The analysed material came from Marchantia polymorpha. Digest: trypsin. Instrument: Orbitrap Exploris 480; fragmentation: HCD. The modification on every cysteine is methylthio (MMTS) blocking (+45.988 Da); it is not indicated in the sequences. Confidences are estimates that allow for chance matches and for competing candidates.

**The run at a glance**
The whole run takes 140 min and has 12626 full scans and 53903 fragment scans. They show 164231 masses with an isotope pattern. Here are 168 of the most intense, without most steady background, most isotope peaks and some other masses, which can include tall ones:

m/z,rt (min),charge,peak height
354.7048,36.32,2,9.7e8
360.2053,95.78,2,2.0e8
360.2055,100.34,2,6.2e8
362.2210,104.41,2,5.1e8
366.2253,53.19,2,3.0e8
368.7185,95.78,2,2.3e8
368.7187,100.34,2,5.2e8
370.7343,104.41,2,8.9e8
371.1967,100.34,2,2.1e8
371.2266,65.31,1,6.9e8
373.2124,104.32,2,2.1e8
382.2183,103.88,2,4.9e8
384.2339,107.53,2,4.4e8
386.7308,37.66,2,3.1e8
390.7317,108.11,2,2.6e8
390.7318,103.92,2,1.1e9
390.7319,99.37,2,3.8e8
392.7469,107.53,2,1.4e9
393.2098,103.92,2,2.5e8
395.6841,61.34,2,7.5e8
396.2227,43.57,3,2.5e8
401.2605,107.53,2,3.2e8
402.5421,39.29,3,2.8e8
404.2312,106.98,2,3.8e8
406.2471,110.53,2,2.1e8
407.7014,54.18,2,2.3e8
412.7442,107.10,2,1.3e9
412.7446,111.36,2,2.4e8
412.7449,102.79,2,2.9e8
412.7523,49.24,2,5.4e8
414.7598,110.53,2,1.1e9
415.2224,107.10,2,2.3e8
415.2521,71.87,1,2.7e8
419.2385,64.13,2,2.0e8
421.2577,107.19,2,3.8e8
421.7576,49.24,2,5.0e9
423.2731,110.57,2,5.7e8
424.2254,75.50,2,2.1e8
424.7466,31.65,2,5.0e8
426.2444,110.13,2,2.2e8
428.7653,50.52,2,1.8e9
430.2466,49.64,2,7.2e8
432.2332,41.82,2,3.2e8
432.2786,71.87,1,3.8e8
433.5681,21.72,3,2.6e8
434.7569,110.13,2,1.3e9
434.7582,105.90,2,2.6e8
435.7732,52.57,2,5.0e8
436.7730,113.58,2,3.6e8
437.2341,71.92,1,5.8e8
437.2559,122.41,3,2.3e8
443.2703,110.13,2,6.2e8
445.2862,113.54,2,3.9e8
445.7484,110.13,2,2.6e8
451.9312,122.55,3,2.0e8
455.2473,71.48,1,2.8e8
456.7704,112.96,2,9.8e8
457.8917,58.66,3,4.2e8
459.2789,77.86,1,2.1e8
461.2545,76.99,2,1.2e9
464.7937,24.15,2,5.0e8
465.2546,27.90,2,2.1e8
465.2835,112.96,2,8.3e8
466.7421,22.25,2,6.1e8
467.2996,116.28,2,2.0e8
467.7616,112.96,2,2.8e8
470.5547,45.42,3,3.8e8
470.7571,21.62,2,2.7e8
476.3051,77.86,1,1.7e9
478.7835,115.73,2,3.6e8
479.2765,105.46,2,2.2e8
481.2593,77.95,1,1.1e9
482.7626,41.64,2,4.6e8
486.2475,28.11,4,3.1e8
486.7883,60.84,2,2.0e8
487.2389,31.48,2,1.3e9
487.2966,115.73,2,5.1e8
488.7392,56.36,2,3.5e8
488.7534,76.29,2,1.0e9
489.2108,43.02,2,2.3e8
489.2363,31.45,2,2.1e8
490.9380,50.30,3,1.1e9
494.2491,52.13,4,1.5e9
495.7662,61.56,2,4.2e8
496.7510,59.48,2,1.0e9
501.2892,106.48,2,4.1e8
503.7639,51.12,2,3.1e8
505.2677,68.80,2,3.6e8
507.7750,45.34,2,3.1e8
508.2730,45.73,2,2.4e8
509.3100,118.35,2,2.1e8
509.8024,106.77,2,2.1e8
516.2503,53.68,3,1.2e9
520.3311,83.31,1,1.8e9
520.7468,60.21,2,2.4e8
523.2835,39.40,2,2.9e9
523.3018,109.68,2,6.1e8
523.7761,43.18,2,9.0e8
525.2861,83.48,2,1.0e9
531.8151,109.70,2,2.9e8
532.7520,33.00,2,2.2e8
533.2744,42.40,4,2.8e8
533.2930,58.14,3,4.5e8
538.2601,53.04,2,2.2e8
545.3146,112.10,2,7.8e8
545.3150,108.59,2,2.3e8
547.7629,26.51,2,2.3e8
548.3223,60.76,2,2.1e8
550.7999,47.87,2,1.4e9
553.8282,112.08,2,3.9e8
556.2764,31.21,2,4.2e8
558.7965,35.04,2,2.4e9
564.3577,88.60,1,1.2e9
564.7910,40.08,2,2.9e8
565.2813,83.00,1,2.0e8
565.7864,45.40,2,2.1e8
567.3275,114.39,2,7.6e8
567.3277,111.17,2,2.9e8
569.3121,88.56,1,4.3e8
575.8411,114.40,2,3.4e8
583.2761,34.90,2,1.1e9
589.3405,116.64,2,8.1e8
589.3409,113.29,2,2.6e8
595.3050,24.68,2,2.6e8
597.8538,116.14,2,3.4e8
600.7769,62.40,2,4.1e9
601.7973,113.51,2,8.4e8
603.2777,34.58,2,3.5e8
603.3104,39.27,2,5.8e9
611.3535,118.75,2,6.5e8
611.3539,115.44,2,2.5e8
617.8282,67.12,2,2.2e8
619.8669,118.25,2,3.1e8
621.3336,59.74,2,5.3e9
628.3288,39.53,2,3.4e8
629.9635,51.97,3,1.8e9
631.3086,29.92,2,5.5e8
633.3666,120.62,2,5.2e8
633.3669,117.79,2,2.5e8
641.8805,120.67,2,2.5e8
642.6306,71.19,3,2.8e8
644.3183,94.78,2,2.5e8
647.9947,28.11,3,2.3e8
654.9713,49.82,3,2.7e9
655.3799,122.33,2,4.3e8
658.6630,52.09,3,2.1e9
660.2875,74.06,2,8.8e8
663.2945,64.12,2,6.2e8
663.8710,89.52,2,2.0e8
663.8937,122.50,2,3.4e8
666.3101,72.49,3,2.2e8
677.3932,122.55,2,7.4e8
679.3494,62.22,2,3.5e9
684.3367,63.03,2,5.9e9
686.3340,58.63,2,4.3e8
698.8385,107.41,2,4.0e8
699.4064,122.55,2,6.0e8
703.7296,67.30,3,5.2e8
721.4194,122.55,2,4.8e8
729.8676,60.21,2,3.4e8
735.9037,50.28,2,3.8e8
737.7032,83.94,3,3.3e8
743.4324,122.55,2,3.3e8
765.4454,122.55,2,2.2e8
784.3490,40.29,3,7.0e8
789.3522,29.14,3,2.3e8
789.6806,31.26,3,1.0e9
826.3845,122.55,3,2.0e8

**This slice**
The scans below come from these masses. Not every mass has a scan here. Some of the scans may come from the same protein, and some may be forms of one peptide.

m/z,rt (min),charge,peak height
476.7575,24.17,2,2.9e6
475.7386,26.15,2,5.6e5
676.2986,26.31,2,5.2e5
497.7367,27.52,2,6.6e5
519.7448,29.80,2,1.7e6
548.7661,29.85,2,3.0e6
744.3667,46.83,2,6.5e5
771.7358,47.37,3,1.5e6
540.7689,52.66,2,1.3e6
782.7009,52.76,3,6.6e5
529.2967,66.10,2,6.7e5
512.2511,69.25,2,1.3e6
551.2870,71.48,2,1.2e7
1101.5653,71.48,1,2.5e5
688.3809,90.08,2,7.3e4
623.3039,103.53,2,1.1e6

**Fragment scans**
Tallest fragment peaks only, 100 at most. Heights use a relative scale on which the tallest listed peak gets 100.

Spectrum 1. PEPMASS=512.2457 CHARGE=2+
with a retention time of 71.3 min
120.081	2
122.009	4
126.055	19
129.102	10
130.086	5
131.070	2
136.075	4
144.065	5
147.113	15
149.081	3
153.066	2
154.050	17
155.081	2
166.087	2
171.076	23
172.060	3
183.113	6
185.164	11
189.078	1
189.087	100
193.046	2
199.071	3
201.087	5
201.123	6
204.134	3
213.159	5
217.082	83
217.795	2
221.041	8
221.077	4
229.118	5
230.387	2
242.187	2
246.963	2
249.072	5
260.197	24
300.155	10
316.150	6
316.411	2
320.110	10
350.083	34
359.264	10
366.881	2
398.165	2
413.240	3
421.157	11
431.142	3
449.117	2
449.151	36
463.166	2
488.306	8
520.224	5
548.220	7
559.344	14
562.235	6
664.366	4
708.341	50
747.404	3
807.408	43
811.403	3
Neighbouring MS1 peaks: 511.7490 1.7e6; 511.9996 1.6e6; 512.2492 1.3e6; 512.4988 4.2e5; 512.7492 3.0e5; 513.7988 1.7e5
Top candidate: SEVCAEVLK, probability 0.99
Protein: non-specific serine/threonine protein kinase (AXG93_163s1400, A0A176VD59)
Annotated peaks: y1-H2O (129.10) | y1-NH3 (130.09) | y1 (147.11) | internal VL-CO (185.16) | a2 (189.09) | internal CA-CO (193.05) | b2-H2O (199.07) | internal AE (201.09) | internal EV-CO (201.12) | internal VL (213.16) | b2 (217.08) | internal CA (221.04) | internal VC-CO (221.08) | internal EV (229.12) | y2-H2O (242.19) | internal VC (249.07) | y2 (260.20) | internal AEV (300.16) | b3 (316.15) | internal VCA (320.11) | internal CAE (350.08) | y3 (359.26) | internal AEVL (413.24) | internal EVCA (449.15) | y4 (488.31) | y5 (559.34) | y6 (708.34) | y7 (807.41)

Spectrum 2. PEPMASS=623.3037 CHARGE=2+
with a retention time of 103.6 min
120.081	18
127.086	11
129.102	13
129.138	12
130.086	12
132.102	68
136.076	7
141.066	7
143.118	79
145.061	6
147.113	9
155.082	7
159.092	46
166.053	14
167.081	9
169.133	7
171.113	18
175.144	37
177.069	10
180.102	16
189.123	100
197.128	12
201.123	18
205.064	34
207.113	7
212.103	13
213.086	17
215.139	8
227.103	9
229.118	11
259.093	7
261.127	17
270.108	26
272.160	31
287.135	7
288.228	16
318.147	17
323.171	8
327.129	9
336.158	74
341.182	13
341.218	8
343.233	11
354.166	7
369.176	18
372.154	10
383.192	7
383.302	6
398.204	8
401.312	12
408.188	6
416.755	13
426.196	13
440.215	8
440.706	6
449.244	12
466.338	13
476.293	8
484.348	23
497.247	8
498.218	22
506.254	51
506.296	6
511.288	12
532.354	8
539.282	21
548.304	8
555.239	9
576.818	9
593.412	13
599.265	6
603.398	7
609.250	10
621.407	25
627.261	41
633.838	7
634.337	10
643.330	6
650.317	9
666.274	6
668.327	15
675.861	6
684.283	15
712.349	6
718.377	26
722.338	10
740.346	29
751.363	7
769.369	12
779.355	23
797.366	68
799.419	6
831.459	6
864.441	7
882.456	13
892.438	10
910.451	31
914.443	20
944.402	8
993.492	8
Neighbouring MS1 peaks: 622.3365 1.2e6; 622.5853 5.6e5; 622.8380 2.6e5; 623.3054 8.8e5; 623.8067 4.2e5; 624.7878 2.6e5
Top candidate: no reliable match

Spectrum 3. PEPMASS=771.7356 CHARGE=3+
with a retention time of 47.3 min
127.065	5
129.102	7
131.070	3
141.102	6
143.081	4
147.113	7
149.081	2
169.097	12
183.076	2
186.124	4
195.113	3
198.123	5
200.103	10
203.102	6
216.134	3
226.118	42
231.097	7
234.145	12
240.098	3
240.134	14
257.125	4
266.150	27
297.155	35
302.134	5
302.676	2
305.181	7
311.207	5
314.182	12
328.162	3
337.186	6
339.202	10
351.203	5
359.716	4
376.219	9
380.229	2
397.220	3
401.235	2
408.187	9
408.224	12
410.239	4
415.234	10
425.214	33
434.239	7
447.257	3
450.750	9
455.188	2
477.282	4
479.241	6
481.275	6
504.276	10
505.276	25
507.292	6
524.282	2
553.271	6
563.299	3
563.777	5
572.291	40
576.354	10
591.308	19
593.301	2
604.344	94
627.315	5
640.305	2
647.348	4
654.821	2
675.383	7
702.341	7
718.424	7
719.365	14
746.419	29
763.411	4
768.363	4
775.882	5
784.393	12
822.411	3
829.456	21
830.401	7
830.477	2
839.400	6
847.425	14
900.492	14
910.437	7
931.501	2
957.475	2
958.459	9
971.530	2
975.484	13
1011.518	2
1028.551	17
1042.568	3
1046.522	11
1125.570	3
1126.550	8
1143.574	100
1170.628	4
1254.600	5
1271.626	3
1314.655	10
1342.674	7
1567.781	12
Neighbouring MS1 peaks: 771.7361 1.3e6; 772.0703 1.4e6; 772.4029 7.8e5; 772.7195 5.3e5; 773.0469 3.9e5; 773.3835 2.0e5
Top candidate: AAPPAPAAVPQAQPAQQQSGAAASK, probability 0.99
Protein: Protein SPIRAL1-like 1 (Mp_4g11160, A0AAF6B8Q2)
Annotated peaks: y1-H2O (129.10) | internal AP-CO (141.10) | b2 (143.08) | y1 (147.11) | internal AP (169.10) | internal PP (195.11) | internal PQ-CO (198.12) | internal QA (200.10) | y2-H2O (216.13) | internal PQ (226.12) | y2 (234.15) | b3 (240.13) | internal QQ (257.13) | internal APP (266.15) | internal PQA (297.16) | y3 (305.18) | internal QAQ (328.16) | b4 (337.19) | internal PAAV (339.20) | y4 (376.22) | a5 (380.23) | b5 (408.22) | internal PQAQ (425.21) | internal PPAPA (434.24) | y5 (447.26) | a6 (477.28) | y10-H2O++ (479.24) | y6 (504.28) | b6 (505.28) | internal PAPAAV (507.29) | internal PAQQQ (553.27) | y12-NH3++ (563.78) | y12++ (572.29) | y7 (591.31) | internal PQAQPA (593.30) | y13-H2O++ (627.32) | internal PAQQQS (640.31) | b8 (647.35) | y8-NH3 (702.34) | a9 (718.42) | y8 (719.37) | b9 (746.42) | y16-NH3++ (775.88) | y16++ (784.39) | y9-NH3 (830.40) | y9 (847.43) | y10-H2O (957.48) | y10-NH3 (958.46) | b11 (971.53) | y10 (975.48) | b12 (1042.57) | y11 (1046.52) | y12-H2O (1125.57) | y12-NH3 (1126.55) | y12 (1143.57) | b13 (1170.63) | y13-NH3 (1254.60) | y13 (1271.63) | y14 (1342.67) | y16 (1567.78)

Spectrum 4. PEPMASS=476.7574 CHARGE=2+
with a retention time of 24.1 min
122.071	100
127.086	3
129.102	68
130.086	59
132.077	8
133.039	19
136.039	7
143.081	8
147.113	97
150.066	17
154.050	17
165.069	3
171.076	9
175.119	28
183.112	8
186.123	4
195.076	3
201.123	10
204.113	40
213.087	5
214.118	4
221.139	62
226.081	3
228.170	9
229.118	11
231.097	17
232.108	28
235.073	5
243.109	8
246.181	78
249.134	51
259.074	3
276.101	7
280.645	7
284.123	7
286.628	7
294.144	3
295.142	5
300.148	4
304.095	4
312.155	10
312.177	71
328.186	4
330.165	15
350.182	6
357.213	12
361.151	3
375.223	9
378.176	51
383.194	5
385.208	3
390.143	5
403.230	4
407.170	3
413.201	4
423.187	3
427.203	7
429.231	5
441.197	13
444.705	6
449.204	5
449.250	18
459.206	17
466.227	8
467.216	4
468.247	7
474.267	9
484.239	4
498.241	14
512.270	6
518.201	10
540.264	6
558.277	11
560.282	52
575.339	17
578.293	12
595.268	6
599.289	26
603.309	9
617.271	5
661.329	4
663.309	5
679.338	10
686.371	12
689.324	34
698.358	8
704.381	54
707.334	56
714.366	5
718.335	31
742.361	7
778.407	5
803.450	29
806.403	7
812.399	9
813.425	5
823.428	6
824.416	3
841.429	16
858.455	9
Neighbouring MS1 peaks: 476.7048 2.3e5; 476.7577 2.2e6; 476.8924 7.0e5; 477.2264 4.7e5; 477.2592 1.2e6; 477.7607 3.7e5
Top candidate: not identified
Seems to contain ions of: NQM[Oxidation]QVNVTADHR, charge 3, m/z 476.89; its peaks: y1 (175.12) | b2 (243.11) | y2 (312.18) | b3 (390.14) | y3 (427.20) | y4 (498.24) | b4 (518.20) | y5 (599.29) | b5 (617.27) | y6 (698.36) | y7 (812.40)

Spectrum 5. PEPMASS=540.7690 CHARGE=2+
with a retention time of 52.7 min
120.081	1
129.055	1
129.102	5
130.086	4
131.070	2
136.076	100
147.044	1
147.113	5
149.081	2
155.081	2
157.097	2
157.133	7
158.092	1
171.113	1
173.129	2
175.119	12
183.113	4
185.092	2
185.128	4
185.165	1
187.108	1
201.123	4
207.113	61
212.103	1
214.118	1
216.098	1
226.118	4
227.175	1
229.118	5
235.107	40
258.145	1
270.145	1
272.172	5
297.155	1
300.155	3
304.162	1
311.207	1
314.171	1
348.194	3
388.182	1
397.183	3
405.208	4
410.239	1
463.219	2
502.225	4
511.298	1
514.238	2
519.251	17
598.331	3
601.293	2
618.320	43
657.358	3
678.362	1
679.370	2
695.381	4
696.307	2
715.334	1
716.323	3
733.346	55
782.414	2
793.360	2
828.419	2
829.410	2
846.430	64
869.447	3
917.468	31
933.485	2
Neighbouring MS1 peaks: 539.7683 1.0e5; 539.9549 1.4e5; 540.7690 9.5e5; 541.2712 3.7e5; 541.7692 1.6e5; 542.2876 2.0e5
Top candidate: YALDVNTER, probability 0.99
Protein: non-specific serine/threonine protein kinase (AXG93_163s1400, A0A176VD59)
Annotated peaks: Y immonium (136.08) | internal AL-CO (157.13) | y1-NH3 (158.09) | y1 (175.12) | internal AL (185.13) | internal LD-CO (201.12) | a2 (207.11) | internal VN (214.12) | internal NT (216.10) | internal LD (229.12) | b2 (235.11) | internal ALD (300.16) | y2 (304.16) | b3 (348.19) | y3-NH3 (388.18) | y3 (405.21) | b4 (463.22) | y4-NH3 (502.23) | y4 (519.25) | y5-NH3 (601.29) | y5 (618.32) | y6-H2O (715.33) | y6-NH3 (716.32) | y6 (733.35) | y7-H2O (828.42) | y7-NH3 (829.41) | y7 (846.43) | y8 (917.47)

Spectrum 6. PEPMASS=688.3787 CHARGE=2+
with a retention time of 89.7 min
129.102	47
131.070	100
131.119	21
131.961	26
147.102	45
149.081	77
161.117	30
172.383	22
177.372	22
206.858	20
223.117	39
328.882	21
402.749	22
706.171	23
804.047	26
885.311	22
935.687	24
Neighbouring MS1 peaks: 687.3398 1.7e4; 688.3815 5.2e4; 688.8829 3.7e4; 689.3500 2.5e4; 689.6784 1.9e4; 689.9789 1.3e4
Top candidate: unidentified

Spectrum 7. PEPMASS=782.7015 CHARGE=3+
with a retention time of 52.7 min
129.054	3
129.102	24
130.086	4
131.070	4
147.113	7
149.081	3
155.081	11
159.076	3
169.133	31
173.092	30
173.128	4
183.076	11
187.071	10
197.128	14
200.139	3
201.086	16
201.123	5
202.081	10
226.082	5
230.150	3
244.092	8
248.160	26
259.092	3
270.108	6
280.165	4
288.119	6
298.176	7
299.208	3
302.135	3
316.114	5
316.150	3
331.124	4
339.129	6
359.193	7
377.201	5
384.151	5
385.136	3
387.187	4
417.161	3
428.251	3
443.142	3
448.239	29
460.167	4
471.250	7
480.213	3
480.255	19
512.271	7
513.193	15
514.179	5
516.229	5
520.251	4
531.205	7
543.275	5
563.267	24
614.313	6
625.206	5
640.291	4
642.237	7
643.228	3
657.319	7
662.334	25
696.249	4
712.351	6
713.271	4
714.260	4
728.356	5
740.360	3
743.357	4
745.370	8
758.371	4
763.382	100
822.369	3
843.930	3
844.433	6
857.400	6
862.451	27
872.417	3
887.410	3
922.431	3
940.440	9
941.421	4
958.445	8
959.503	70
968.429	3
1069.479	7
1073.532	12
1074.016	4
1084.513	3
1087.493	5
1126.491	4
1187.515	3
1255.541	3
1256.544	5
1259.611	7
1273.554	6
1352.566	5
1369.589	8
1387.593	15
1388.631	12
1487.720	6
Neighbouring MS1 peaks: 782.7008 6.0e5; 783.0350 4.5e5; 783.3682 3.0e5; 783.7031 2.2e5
Top candidate: EASNEEAKVEGENPVTVDAETK, probability 0.99
Protein: Cytochrome b5 heme-binding domain-containing protein (AXG93_4368s1010, A0A176VZI5)
Annotated peaks: y1-H2O (129.10) | y1-NH3 (130.09) | y1 (147.11) | internal AS (159.08) | internal PV-CO (169.13) | a2 (173.09) | internal VT-CO (173.13) | b2-H2O (183.08) | internal EG (187.07) | internal PV (197.13) | internal AK (200.14) | b2 (201.09) | internal VT (201.12) | internal SN (202.08) | internal NE-H2O (226.08) | y2-H2O (230.15) | internal NE (244.09) | y2 (248.16) | internal EE (259.09) | b3-H2O (270.11) | internal PVT-H2O (280.17) | b3 (288.12) | internal PVT (298.18) | internal AKV (299.21) | internal AET (302.14) | internal EGE (316.11) | internal TVD (316.15) | internal SNE (331.12) | y3-H2O (359.19) | y3 (377.20) | b4-H2O (384.15) | b4-NH3 (385.14) | internal TVDA (387.19) | internal DAET (417.16) | internal EAKV (428.25) | y4 (448.24) | internal SNEE (460.17) | y9-H2O++ (471.25) | y9++ (480.26) | internal PVTVD (512.27) | b5-H2O (513.19) | b5-NH3 (514.18) | b5 (531.21) | y5 (563.27) | b6-H2O (642.24) | y6 (662.33) | b7-H2O (713.27) | b7-NH3 (714.26) | y7-H2O (745.37) | y7 (763.38) | y16++ (843.93) | y8-H2O (844.43) | y8 (862.45) | b9-H2O (940.44) | b9-NH3 (941.42) | b9 (958.45) | y9 (959.50) | b10-H2O (1069.48) | b10 (1087.49) | b11-H2O (1126.49) | b12-H2O (1255.54) | b12-H2O 13C (1256.54) | y12 (1259.61) | b12 (1273.55) | b13-H2O (1369.59) | b13 (1387.59) | y14 (1487.72)

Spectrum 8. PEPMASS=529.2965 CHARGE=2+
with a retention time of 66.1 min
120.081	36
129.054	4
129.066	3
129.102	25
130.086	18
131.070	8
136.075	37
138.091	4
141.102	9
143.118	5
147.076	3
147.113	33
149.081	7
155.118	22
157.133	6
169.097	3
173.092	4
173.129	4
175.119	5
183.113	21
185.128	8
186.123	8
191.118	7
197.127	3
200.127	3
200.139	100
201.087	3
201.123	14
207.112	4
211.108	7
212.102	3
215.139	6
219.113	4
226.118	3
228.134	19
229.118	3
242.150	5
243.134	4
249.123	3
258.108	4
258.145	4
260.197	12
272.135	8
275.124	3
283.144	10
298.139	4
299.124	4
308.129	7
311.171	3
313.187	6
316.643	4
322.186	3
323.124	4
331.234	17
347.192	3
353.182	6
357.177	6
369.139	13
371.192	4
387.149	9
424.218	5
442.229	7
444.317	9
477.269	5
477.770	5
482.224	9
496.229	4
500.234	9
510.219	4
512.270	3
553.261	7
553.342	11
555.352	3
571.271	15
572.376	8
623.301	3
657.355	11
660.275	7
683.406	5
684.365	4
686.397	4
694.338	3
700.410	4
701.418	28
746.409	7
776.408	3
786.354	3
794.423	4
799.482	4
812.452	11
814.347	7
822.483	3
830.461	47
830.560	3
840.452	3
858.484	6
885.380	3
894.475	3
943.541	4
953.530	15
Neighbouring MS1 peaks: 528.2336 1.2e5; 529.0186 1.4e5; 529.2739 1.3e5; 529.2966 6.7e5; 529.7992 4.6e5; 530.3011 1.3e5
Top candidate: NLEEQLAIK, probability 0.99
Protein: C2 domain-containing protein (AXG93_2839s1160, A0A176VDZ0)
Annotated peaks: y1-H2O (129.10) | y1-NH3 (130.09) | y1 (147.11) | a2 (200.14) | b2-NH3 (211.11) | b2 (228.13) | y2 (260.20) | internal QLA (313.19) | y3 (331.23) | internal EQL-H2O (353.18) | b3 (357.18) | internal EEQ-H2O (369.14) | internal EQL (371.19) | internal EEQ (387.15) | internal EQLA (442.23) | y4 (444.32) | internal LEEQ (500.23) | y5-NH3 (555.35) | y5 (572.38) | y6-H2O (683.41) | y6 (701.42) | y7-H2O (812.45) | y7 (830.46) | y8 (943.54)

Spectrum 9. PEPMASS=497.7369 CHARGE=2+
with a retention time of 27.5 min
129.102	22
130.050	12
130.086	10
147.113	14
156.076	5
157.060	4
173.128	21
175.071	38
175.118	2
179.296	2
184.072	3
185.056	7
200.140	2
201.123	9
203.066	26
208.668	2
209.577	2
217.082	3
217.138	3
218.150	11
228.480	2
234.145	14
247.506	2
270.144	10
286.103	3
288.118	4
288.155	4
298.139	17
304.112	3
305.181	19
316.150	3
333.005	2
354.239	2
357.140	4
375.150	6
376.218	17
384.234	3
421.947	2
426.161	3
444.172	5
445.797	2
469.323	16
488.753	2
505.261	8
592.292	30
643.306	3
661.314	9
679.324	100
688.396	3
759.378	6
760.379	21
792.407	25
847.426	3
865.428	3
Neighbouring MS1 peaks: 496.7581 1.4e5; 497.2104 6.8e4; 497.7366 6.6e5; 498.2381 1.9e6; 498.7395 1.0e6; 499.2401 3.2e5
Top candidate: DSLSSEASAK, probability 0.99
Protein: Conserved oligomeric Golgi complex subunit 1 (Mp_3g08300, A0AAF6AYM8)
Annotated peaks: y1-H2O (129.10) | y1-NH3 (130.09) | y1 (147.11) | a2 (175.07) | b2-H2O (185.06) | y2-H2O (200.14) | y2-NH3 (201.12) | b2 (203.07) | internal SE (217.08) | y2 (218.15) | internal SSE-H2O (286.10) | internal SEA (288.12) | a3 (288.16) | b3-H2O (298.14) | internal SSE (304.11) | y3 (305.18) | b3 (316.15) | internal SSEA (375.15) | y4 (376.22) | y5 (505.26) | y6 (592.29) | y7-H2O (661.31) | y7 (679.32) | y8 (792.41)

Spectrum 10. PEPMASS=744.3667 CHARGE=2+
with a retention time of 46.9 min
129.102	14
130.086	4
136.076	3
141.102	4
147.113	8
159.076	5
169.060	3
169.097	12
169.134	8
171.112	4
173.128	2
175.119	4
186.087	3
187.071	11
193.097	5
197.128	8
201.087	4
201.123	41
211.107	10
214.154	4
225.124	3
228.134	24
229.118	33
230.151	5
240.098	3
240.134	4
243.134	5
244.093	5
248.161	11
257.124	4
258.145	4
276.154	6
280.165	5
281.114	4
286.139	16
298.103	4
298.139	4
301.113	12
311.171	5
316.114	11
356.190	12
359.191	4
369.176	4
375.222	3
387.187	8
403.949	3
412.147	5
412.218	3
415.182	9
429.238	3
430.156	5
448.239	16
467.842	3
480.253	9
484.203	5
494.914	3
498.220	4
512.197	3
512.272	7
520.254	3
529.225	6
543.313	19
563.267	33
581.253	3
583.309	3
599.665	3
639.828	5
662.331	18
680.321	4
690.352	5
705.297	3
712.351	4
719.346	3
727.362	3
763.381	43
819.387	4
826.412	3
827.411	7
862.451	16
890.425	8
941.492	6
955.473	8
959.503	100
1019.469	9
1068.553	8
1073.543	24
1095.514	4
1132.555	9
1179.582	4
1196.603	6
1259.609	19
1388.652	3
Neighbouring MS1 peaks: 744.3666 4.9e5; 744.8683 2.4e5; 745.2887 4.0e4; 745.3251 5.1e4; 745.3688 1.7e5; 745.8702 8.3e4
Compared with scan 7, this peptide measures about 858.36 Da lighter. Shared peaks include scan 7's y4, y5, y6, y7, y8, y9, y9++ and y12. Moved by the same mass: that scan's b12 to 415.18 (b4 here), b13 to 529.23 (b5 here).
Top candidate: VEGENPVTVDAETK, probability 0.99
Protein: Cytochrome b5 heme-binding domain-containing protein (AXG93_4368s1010, A0A176VZI5)
Annotated peaks: y1-H2O (129.10) | y1-NH3 (130.09) | y1 (147.11) | internal EG-CO (159.08) | internal EG-H2O (169.06) | internal PV-CO (169.13) | internal EG (187.07) | internal PV (197.13) | internal AE (201.09) | a2 (201.12) | b2-H2O (211.11) | b2 (229.12) | y2-H2O (230.15) | internal EN (244.09) | y2 (248.16) | a3 (258.15) | b3 (286.14) | internal EGE-H2O (298.10) | internal GEN (301.11) | internal NPV (311.17) | internal EGE (316.11) | y3-H2O (359.19) | a4 (387.19) | internal NPVT (412.22) | b4 (415.18) | internal EGEN (430.16) | y4 (448.24) | y9++ (480.25) | b5-NH3 (512.20) | internal PVTVD (512.27) | b5 (529.23) | y5 (563.27) | internal PVTVDA (583.31) | y6 (662.33) | y7 (763.38) | y8 (862.45) | y9-H2O (941.49) | y9 (959.50) | y10 (1073.54) | y12 (1259.61) | y13 (1388.65)

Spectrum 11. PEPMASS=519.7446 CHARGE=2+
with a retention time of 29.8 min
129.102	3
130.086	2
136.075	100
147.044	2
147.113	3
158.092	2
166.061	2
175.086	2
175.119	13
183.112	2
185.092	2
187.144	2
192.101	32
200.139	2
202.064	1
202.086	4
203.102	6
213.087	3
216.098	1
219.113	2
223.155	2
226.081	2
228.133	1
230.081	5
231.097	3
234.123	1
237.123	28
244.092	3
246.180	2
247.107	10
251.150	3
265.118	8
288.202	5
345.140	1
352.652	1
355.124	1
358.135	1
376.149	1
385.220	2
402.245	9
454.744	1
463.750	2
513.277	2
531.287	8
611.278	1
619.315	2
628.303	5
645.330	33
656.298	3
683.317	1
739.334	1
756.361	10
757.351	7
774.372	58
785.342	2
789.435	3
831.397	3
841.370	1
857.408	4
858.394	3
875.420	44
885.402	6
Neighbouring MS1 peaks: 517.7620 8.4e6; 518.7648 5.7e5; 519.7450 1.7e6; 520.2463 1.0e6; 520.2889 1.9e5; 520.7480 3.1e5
Top candidate: YTENENLR, probability 0.99
Protein: Conserved oligomeric Golgi complex subunit 1 (Mp_3g08300, A0AAF6AYM8)
Annotated peaks: Y immonium (136.08) | y1-NH3 (158.09) | y1 (175.12) | internal NL-CO (200.14) | internal TE-CO (203.10) | internal TE-H2O (213.09) | internal EN-CO (216.10) | internal EN-H2O (226.08) | internal NL (228.13) | internal TE (231.10) | a2 (237.12) | internal EN (244.09) | b2-H2O (247.11) | b2 (265.12) | y2 (288.20) | internal TEN (345.14) | internal NEN (358.14) | b3-H2O (376.15) | y3-NH3 (385.22) | y3 (402.25) | y4-H2O (513.28) | y4 (531.29) | y5-NH3 (628.30) | y5 (645.33) | y6-H2O (756.36) | y6-NH3 (757.35) | y6 (774.37) | y7-H2O (857.41) | y7-NH3 (858.39) | y7 (875.42)

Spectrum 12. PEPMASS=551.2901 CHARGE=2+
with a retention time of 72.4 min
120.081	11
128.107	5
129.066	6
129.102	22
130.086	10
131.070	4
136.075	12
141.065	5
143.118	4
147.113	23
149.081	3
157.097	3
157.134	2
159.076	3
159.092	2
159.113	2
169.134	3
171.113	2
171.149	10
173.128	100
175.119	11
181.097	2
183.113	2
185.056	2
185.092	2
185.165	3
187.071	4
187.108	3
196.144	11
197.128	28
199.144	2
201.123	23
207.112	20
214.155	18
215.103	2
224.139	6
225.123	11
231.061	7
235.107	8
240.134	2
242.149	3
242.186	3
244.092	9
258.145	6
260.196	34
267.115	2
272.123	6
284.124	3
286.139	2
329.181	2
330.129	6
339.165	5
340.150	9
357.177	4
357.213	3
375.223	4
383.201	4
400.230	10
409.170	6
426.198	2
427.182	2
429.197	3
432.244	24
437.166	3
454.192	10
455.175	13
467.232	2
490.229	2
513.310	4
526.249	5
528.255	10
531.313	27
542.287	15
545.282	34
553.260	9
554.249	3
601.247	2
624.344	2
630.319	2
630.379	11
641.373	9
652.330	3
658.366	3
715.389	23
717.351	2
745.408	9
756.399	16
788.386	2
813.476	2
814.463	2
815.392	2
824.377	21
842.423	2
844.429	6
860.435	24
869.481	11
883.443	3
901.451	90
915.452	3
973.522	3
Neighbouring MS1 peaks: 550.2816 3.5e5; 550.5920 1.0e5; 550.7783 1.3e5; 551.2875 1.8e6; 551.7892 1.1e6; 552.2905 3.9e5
Top candidate: QLDDVVGDLK, probability 0.99
Protein: Cyanobacterial aminoacyl-tRNA synthetase CAAD domain-containing protein (AXG93_1200s1470, A0A176WLM6)
Annotated peaks: y1-H2O (129.10) | y1-NH3 (130.09) | y1 (147.11) | a2 (214.16) | b2-H2O (224.14) | b2-NH3 (225.12) | b2 (242.15) | y2-H2O (242.19) | y2 (260.20) | internal VGD (272.12) | internal GDL (286.14) | a3 (329.18) | internal DDV (330.13) | b3-H2O (339.17) | b3-NH3 (340.15) | b3 (357.18) | y3-H2O (357.21) | y3 (375.22) | internal DDVV (429.20) | y4 (432.24) | b4-H2O (454.19) | b4-NH3 (455.18) | y5 (531.31) | prec-H2O++ (542.29) | b5-H2O (553.26) | b5-NH3 (554.25) | y6 (630.38) | b6-H2O (652.33) | y7 (745.41) | b8-H2O (824.38) | y8-H2O (842.42) | y8 (860.44) | y9 (973.52)
Probable co-eluting peptide: TVGEGLPSWR, charge 2, m/z 551.29; its peaks: y1 (175.12) | b2 (201.12) | b3 (258.15) | y4 (545.28) | y5 (658.37) | y6 (715.39) | y7 (844.43) | y8 (901.45)

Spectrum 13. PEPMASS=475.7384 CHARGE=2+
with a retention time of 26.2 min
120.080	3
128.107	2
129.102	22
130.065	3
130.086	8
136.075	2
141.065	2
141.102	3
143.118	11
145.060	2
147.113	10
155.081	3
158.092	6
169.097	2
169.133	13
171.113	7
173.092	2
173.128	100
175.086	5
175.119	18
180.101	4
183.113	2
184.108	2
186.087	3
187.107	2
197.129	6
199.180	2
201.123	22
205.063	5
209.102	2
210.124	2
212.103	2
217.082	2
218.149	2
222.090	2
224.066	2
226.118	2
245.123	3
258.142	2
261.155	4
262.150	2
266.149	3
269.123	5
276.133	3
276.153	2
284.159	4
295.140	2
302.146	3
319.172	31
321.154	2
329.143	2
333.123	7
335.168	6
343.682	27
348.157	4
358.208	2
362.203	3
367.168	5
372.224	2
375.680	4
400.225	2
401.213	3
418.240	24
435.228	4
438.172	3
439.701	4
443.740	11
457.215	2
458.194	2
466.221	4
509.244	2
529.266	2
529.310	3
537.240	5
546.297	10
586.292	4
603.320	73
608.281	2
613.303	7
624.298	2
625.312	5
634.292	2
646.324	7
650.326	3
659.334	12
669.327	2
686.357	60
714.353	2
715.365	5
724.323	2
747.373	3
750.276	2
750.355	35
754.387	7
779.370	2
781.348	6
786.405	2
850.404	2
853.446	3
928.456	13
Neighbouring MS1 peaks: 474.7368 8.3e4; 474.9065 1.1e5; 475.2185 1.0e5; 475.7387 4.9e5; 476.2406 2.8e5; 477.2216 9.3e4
Top candidate: SLM[Oxidation]GQVGSR, probability 0.99
Protein: Conserved oligomeric Golgi complex subunit 1 (Mp_3g08300, A0AAF6AYM8)
Annotated peaks: internal GS (145.06) | y1-NH3 (158.09) | a2 (173.13) | y1 (175.12) | b2-H2O (183.11) | internal GQ (186.09) | b2 (201.12) | internal M[Oxidation]G (205.06) | y2-NH3 (245.12) | y2 (262.15) | b3-CH4SO (284.16) | y3-NH3 (302.15) | y3 (319.17) | internal M[Oxidation]GQ (333.12) | y7-CH4SO++ (343.68) | b3 (348.16) | y7-NH3++ (367.17) | y7++ (375.68) | y4-NH3 (401.21) | y4 (418.24) | prec-CH4SO++ (443.74) | y5 (546.30) | y6-NH3 (586.29) | y6 (603.32) | y7-CH4SO (686.36) | y7 (750.36)

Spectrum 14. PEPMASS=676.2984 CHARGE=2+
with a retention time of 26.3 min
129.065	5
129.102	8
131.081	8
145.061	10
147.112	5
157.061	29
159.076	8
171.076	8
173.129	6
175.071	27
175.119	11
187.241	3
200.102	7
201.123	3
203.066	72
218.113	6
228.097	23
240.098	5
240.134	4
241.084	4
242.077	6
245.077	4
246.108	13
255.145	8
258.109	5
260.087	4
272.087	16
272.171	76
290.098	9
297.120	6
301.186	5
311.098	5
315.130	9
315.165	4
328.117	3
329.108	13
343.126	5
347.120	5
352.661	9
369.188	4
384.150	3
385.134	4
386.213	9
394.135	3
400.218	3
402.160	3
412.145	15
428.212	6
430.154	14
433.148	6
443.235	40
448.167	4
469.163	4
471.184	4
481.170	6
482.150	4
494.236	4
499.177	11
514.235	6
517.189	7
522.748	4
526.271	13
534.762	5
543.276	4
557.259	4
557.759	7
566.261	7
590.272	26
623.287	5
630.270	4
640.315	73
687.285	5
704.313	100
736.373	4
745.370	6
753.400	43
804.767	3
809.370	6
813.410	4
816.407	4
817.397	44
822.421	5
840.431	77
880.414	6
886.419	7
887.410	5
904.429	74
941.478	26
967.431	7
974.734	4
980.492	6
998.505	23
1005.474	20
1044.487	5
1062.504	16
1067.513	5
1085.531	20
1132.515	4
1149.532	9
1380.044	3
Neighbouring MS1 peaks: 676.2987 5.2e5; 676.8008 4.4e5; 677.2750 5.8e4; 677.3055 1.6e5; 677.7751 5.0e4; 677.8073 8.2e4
Top candidate: SDSGTSLNM[Oxidation]GNPR, probability 0.99
Protein: Protein SPIRAL1-like 1 (Mp_4g11160, A0AAF6B8Q2)
Annotated peaks: internal GT-CO (131.08) | internal SG (145.06) | internal GT (159.08) | internal SL-CO (173.13) | a2 (175.07) | y1 (175.12) | internal SL (201.12) | b2 (203.07) | internal SGT-H2O (228.10) | internal DSG-H2O (242.08) | internal SGT (246.11) | y2-NH3 (255.15) | internal DSG (260.09) | b3-H2O (272.09) | y2 (272.17) | b3 (290.10) | internal SLN (315.17) | b4-H2O (329.11) | b4 (347.12) | y6++ (352.66) | y3-NH3 (369.19) | y3 (386.21) | b5-H2O (430.15) | internal NM[Oxidation]GN (433.15) | y4 (443.24) | b5 (448.17) | y9-H2O++ (494.24) | b6-H2O (517.19) | y10-H2O++ (522.75) | y5-CH4SO (526.27) | y11-H2O++ (566.26) | y5 (590.27) | b7-H2O (630.27) | y6-CH4SO (640.32) | y6-NH3 (687.29) | y6 (704.31) | y7-CH4SO (753.40) | y7 (817.40) | y8-CH4SO (840.43) | y8-H2O (886.42) | y8-NH3 (887.41) | y8 (904.43) | y9-CH4SO (941.48) | y10-CH4SO (998.51) | y9 (1005.47) | y10-H2O (1044.49) | y10 (1062.50) | y11-CH4SO (1085.53) | y11 (1149.53)

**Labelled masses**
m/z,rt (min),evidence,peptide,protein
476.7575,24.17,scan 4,unassigned,-
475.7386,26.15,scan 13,SLM[Oxidation]GQVGSR,Conserved oligomeric Golgi complex subunit 1 (A0AAF6AYM8)
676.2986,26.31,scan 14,SDSGTSLNM[Oxidation]GNPR,Protein SPIRAL1-like 1 (A0AAF6B8Q2)
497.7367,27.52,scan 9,DSLSSEASAK,Conserved oligomeric Golgi complex subunit 1 (A0AAF6AYM8)
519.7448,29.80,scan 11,YTENENLR,Conserved oligomeric Golgi complex subunit 1 (A0AAF6AYM8)
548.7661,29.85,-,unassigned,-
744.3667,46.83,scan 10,VEGENPVTVDAETK,Cytochrome b5 heme-binding domain-containing protein (A0A176VZI5)
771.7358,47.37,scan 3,AAPPAPAAVPQAQPAQQQSGAAASK,Protein SPIRAL1-like 1 (A0AAF6B8Q2)
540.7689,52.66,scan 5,YALDVNTER,non-specific serine/threonine protein kinase (A0A176VD59)
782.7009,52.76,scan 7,EASNEEAKVEGENPVTVDAETK,Cytochrome b5 heme-binding domain-containing protein (A0A176VZI5)
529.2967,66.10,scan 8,NLEEQLAIK,C2 domain-containing protein (A0A176VDZ0)
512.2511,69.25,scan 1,SEVCAEVLK,non-specific serine/threonine protein kinase (A0A176VD59)
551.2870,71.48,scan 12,QLDDVVGDLK,Cyanobacterial aminoacyl-tRNA synthetase CAAD domain-containing protein (A0A176WLM6)
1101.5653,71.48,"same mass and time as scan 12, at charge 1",QLDDVVGDLK,Cyanobacterial aminoacyl-tRNA synthetase CAAD domain-containing protein (A0A176WLM6)
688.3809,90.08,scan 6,unassigned,-
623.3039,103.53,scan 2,unassigned,-

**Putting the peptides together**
- Scans 1 and 5: 2 peptides of non-specific serine/threonine protein kinase (AXG93_163s1400, A0A176VD59). These scans cover residues 31-39 and 69-77 of its 600 residues.
- Scans 3 and 14: 2 peptides of Protein SPIRAL1-like 1 (Mp_4g11160, A0AAF6B8Q2). These scans cover residues 28-52 and 74-86 of its 137 residues.
- Scans 7 and 10: 2 peptides of Cytochrome b5 heme-binding domain-containing protein (AXG93_4368s1010, A0A176VZI5). These scans cover residues 175-196 of its 199 residues.
- Scans 9, 11 and 13: 3 peptides of Conserved oligomeric Golgi complex subunit 1 (Mp_3g08300, A0AAF6AYM8). These scans cover residues 482-491, 512-519 and 1071-1079 of its 1130 residues.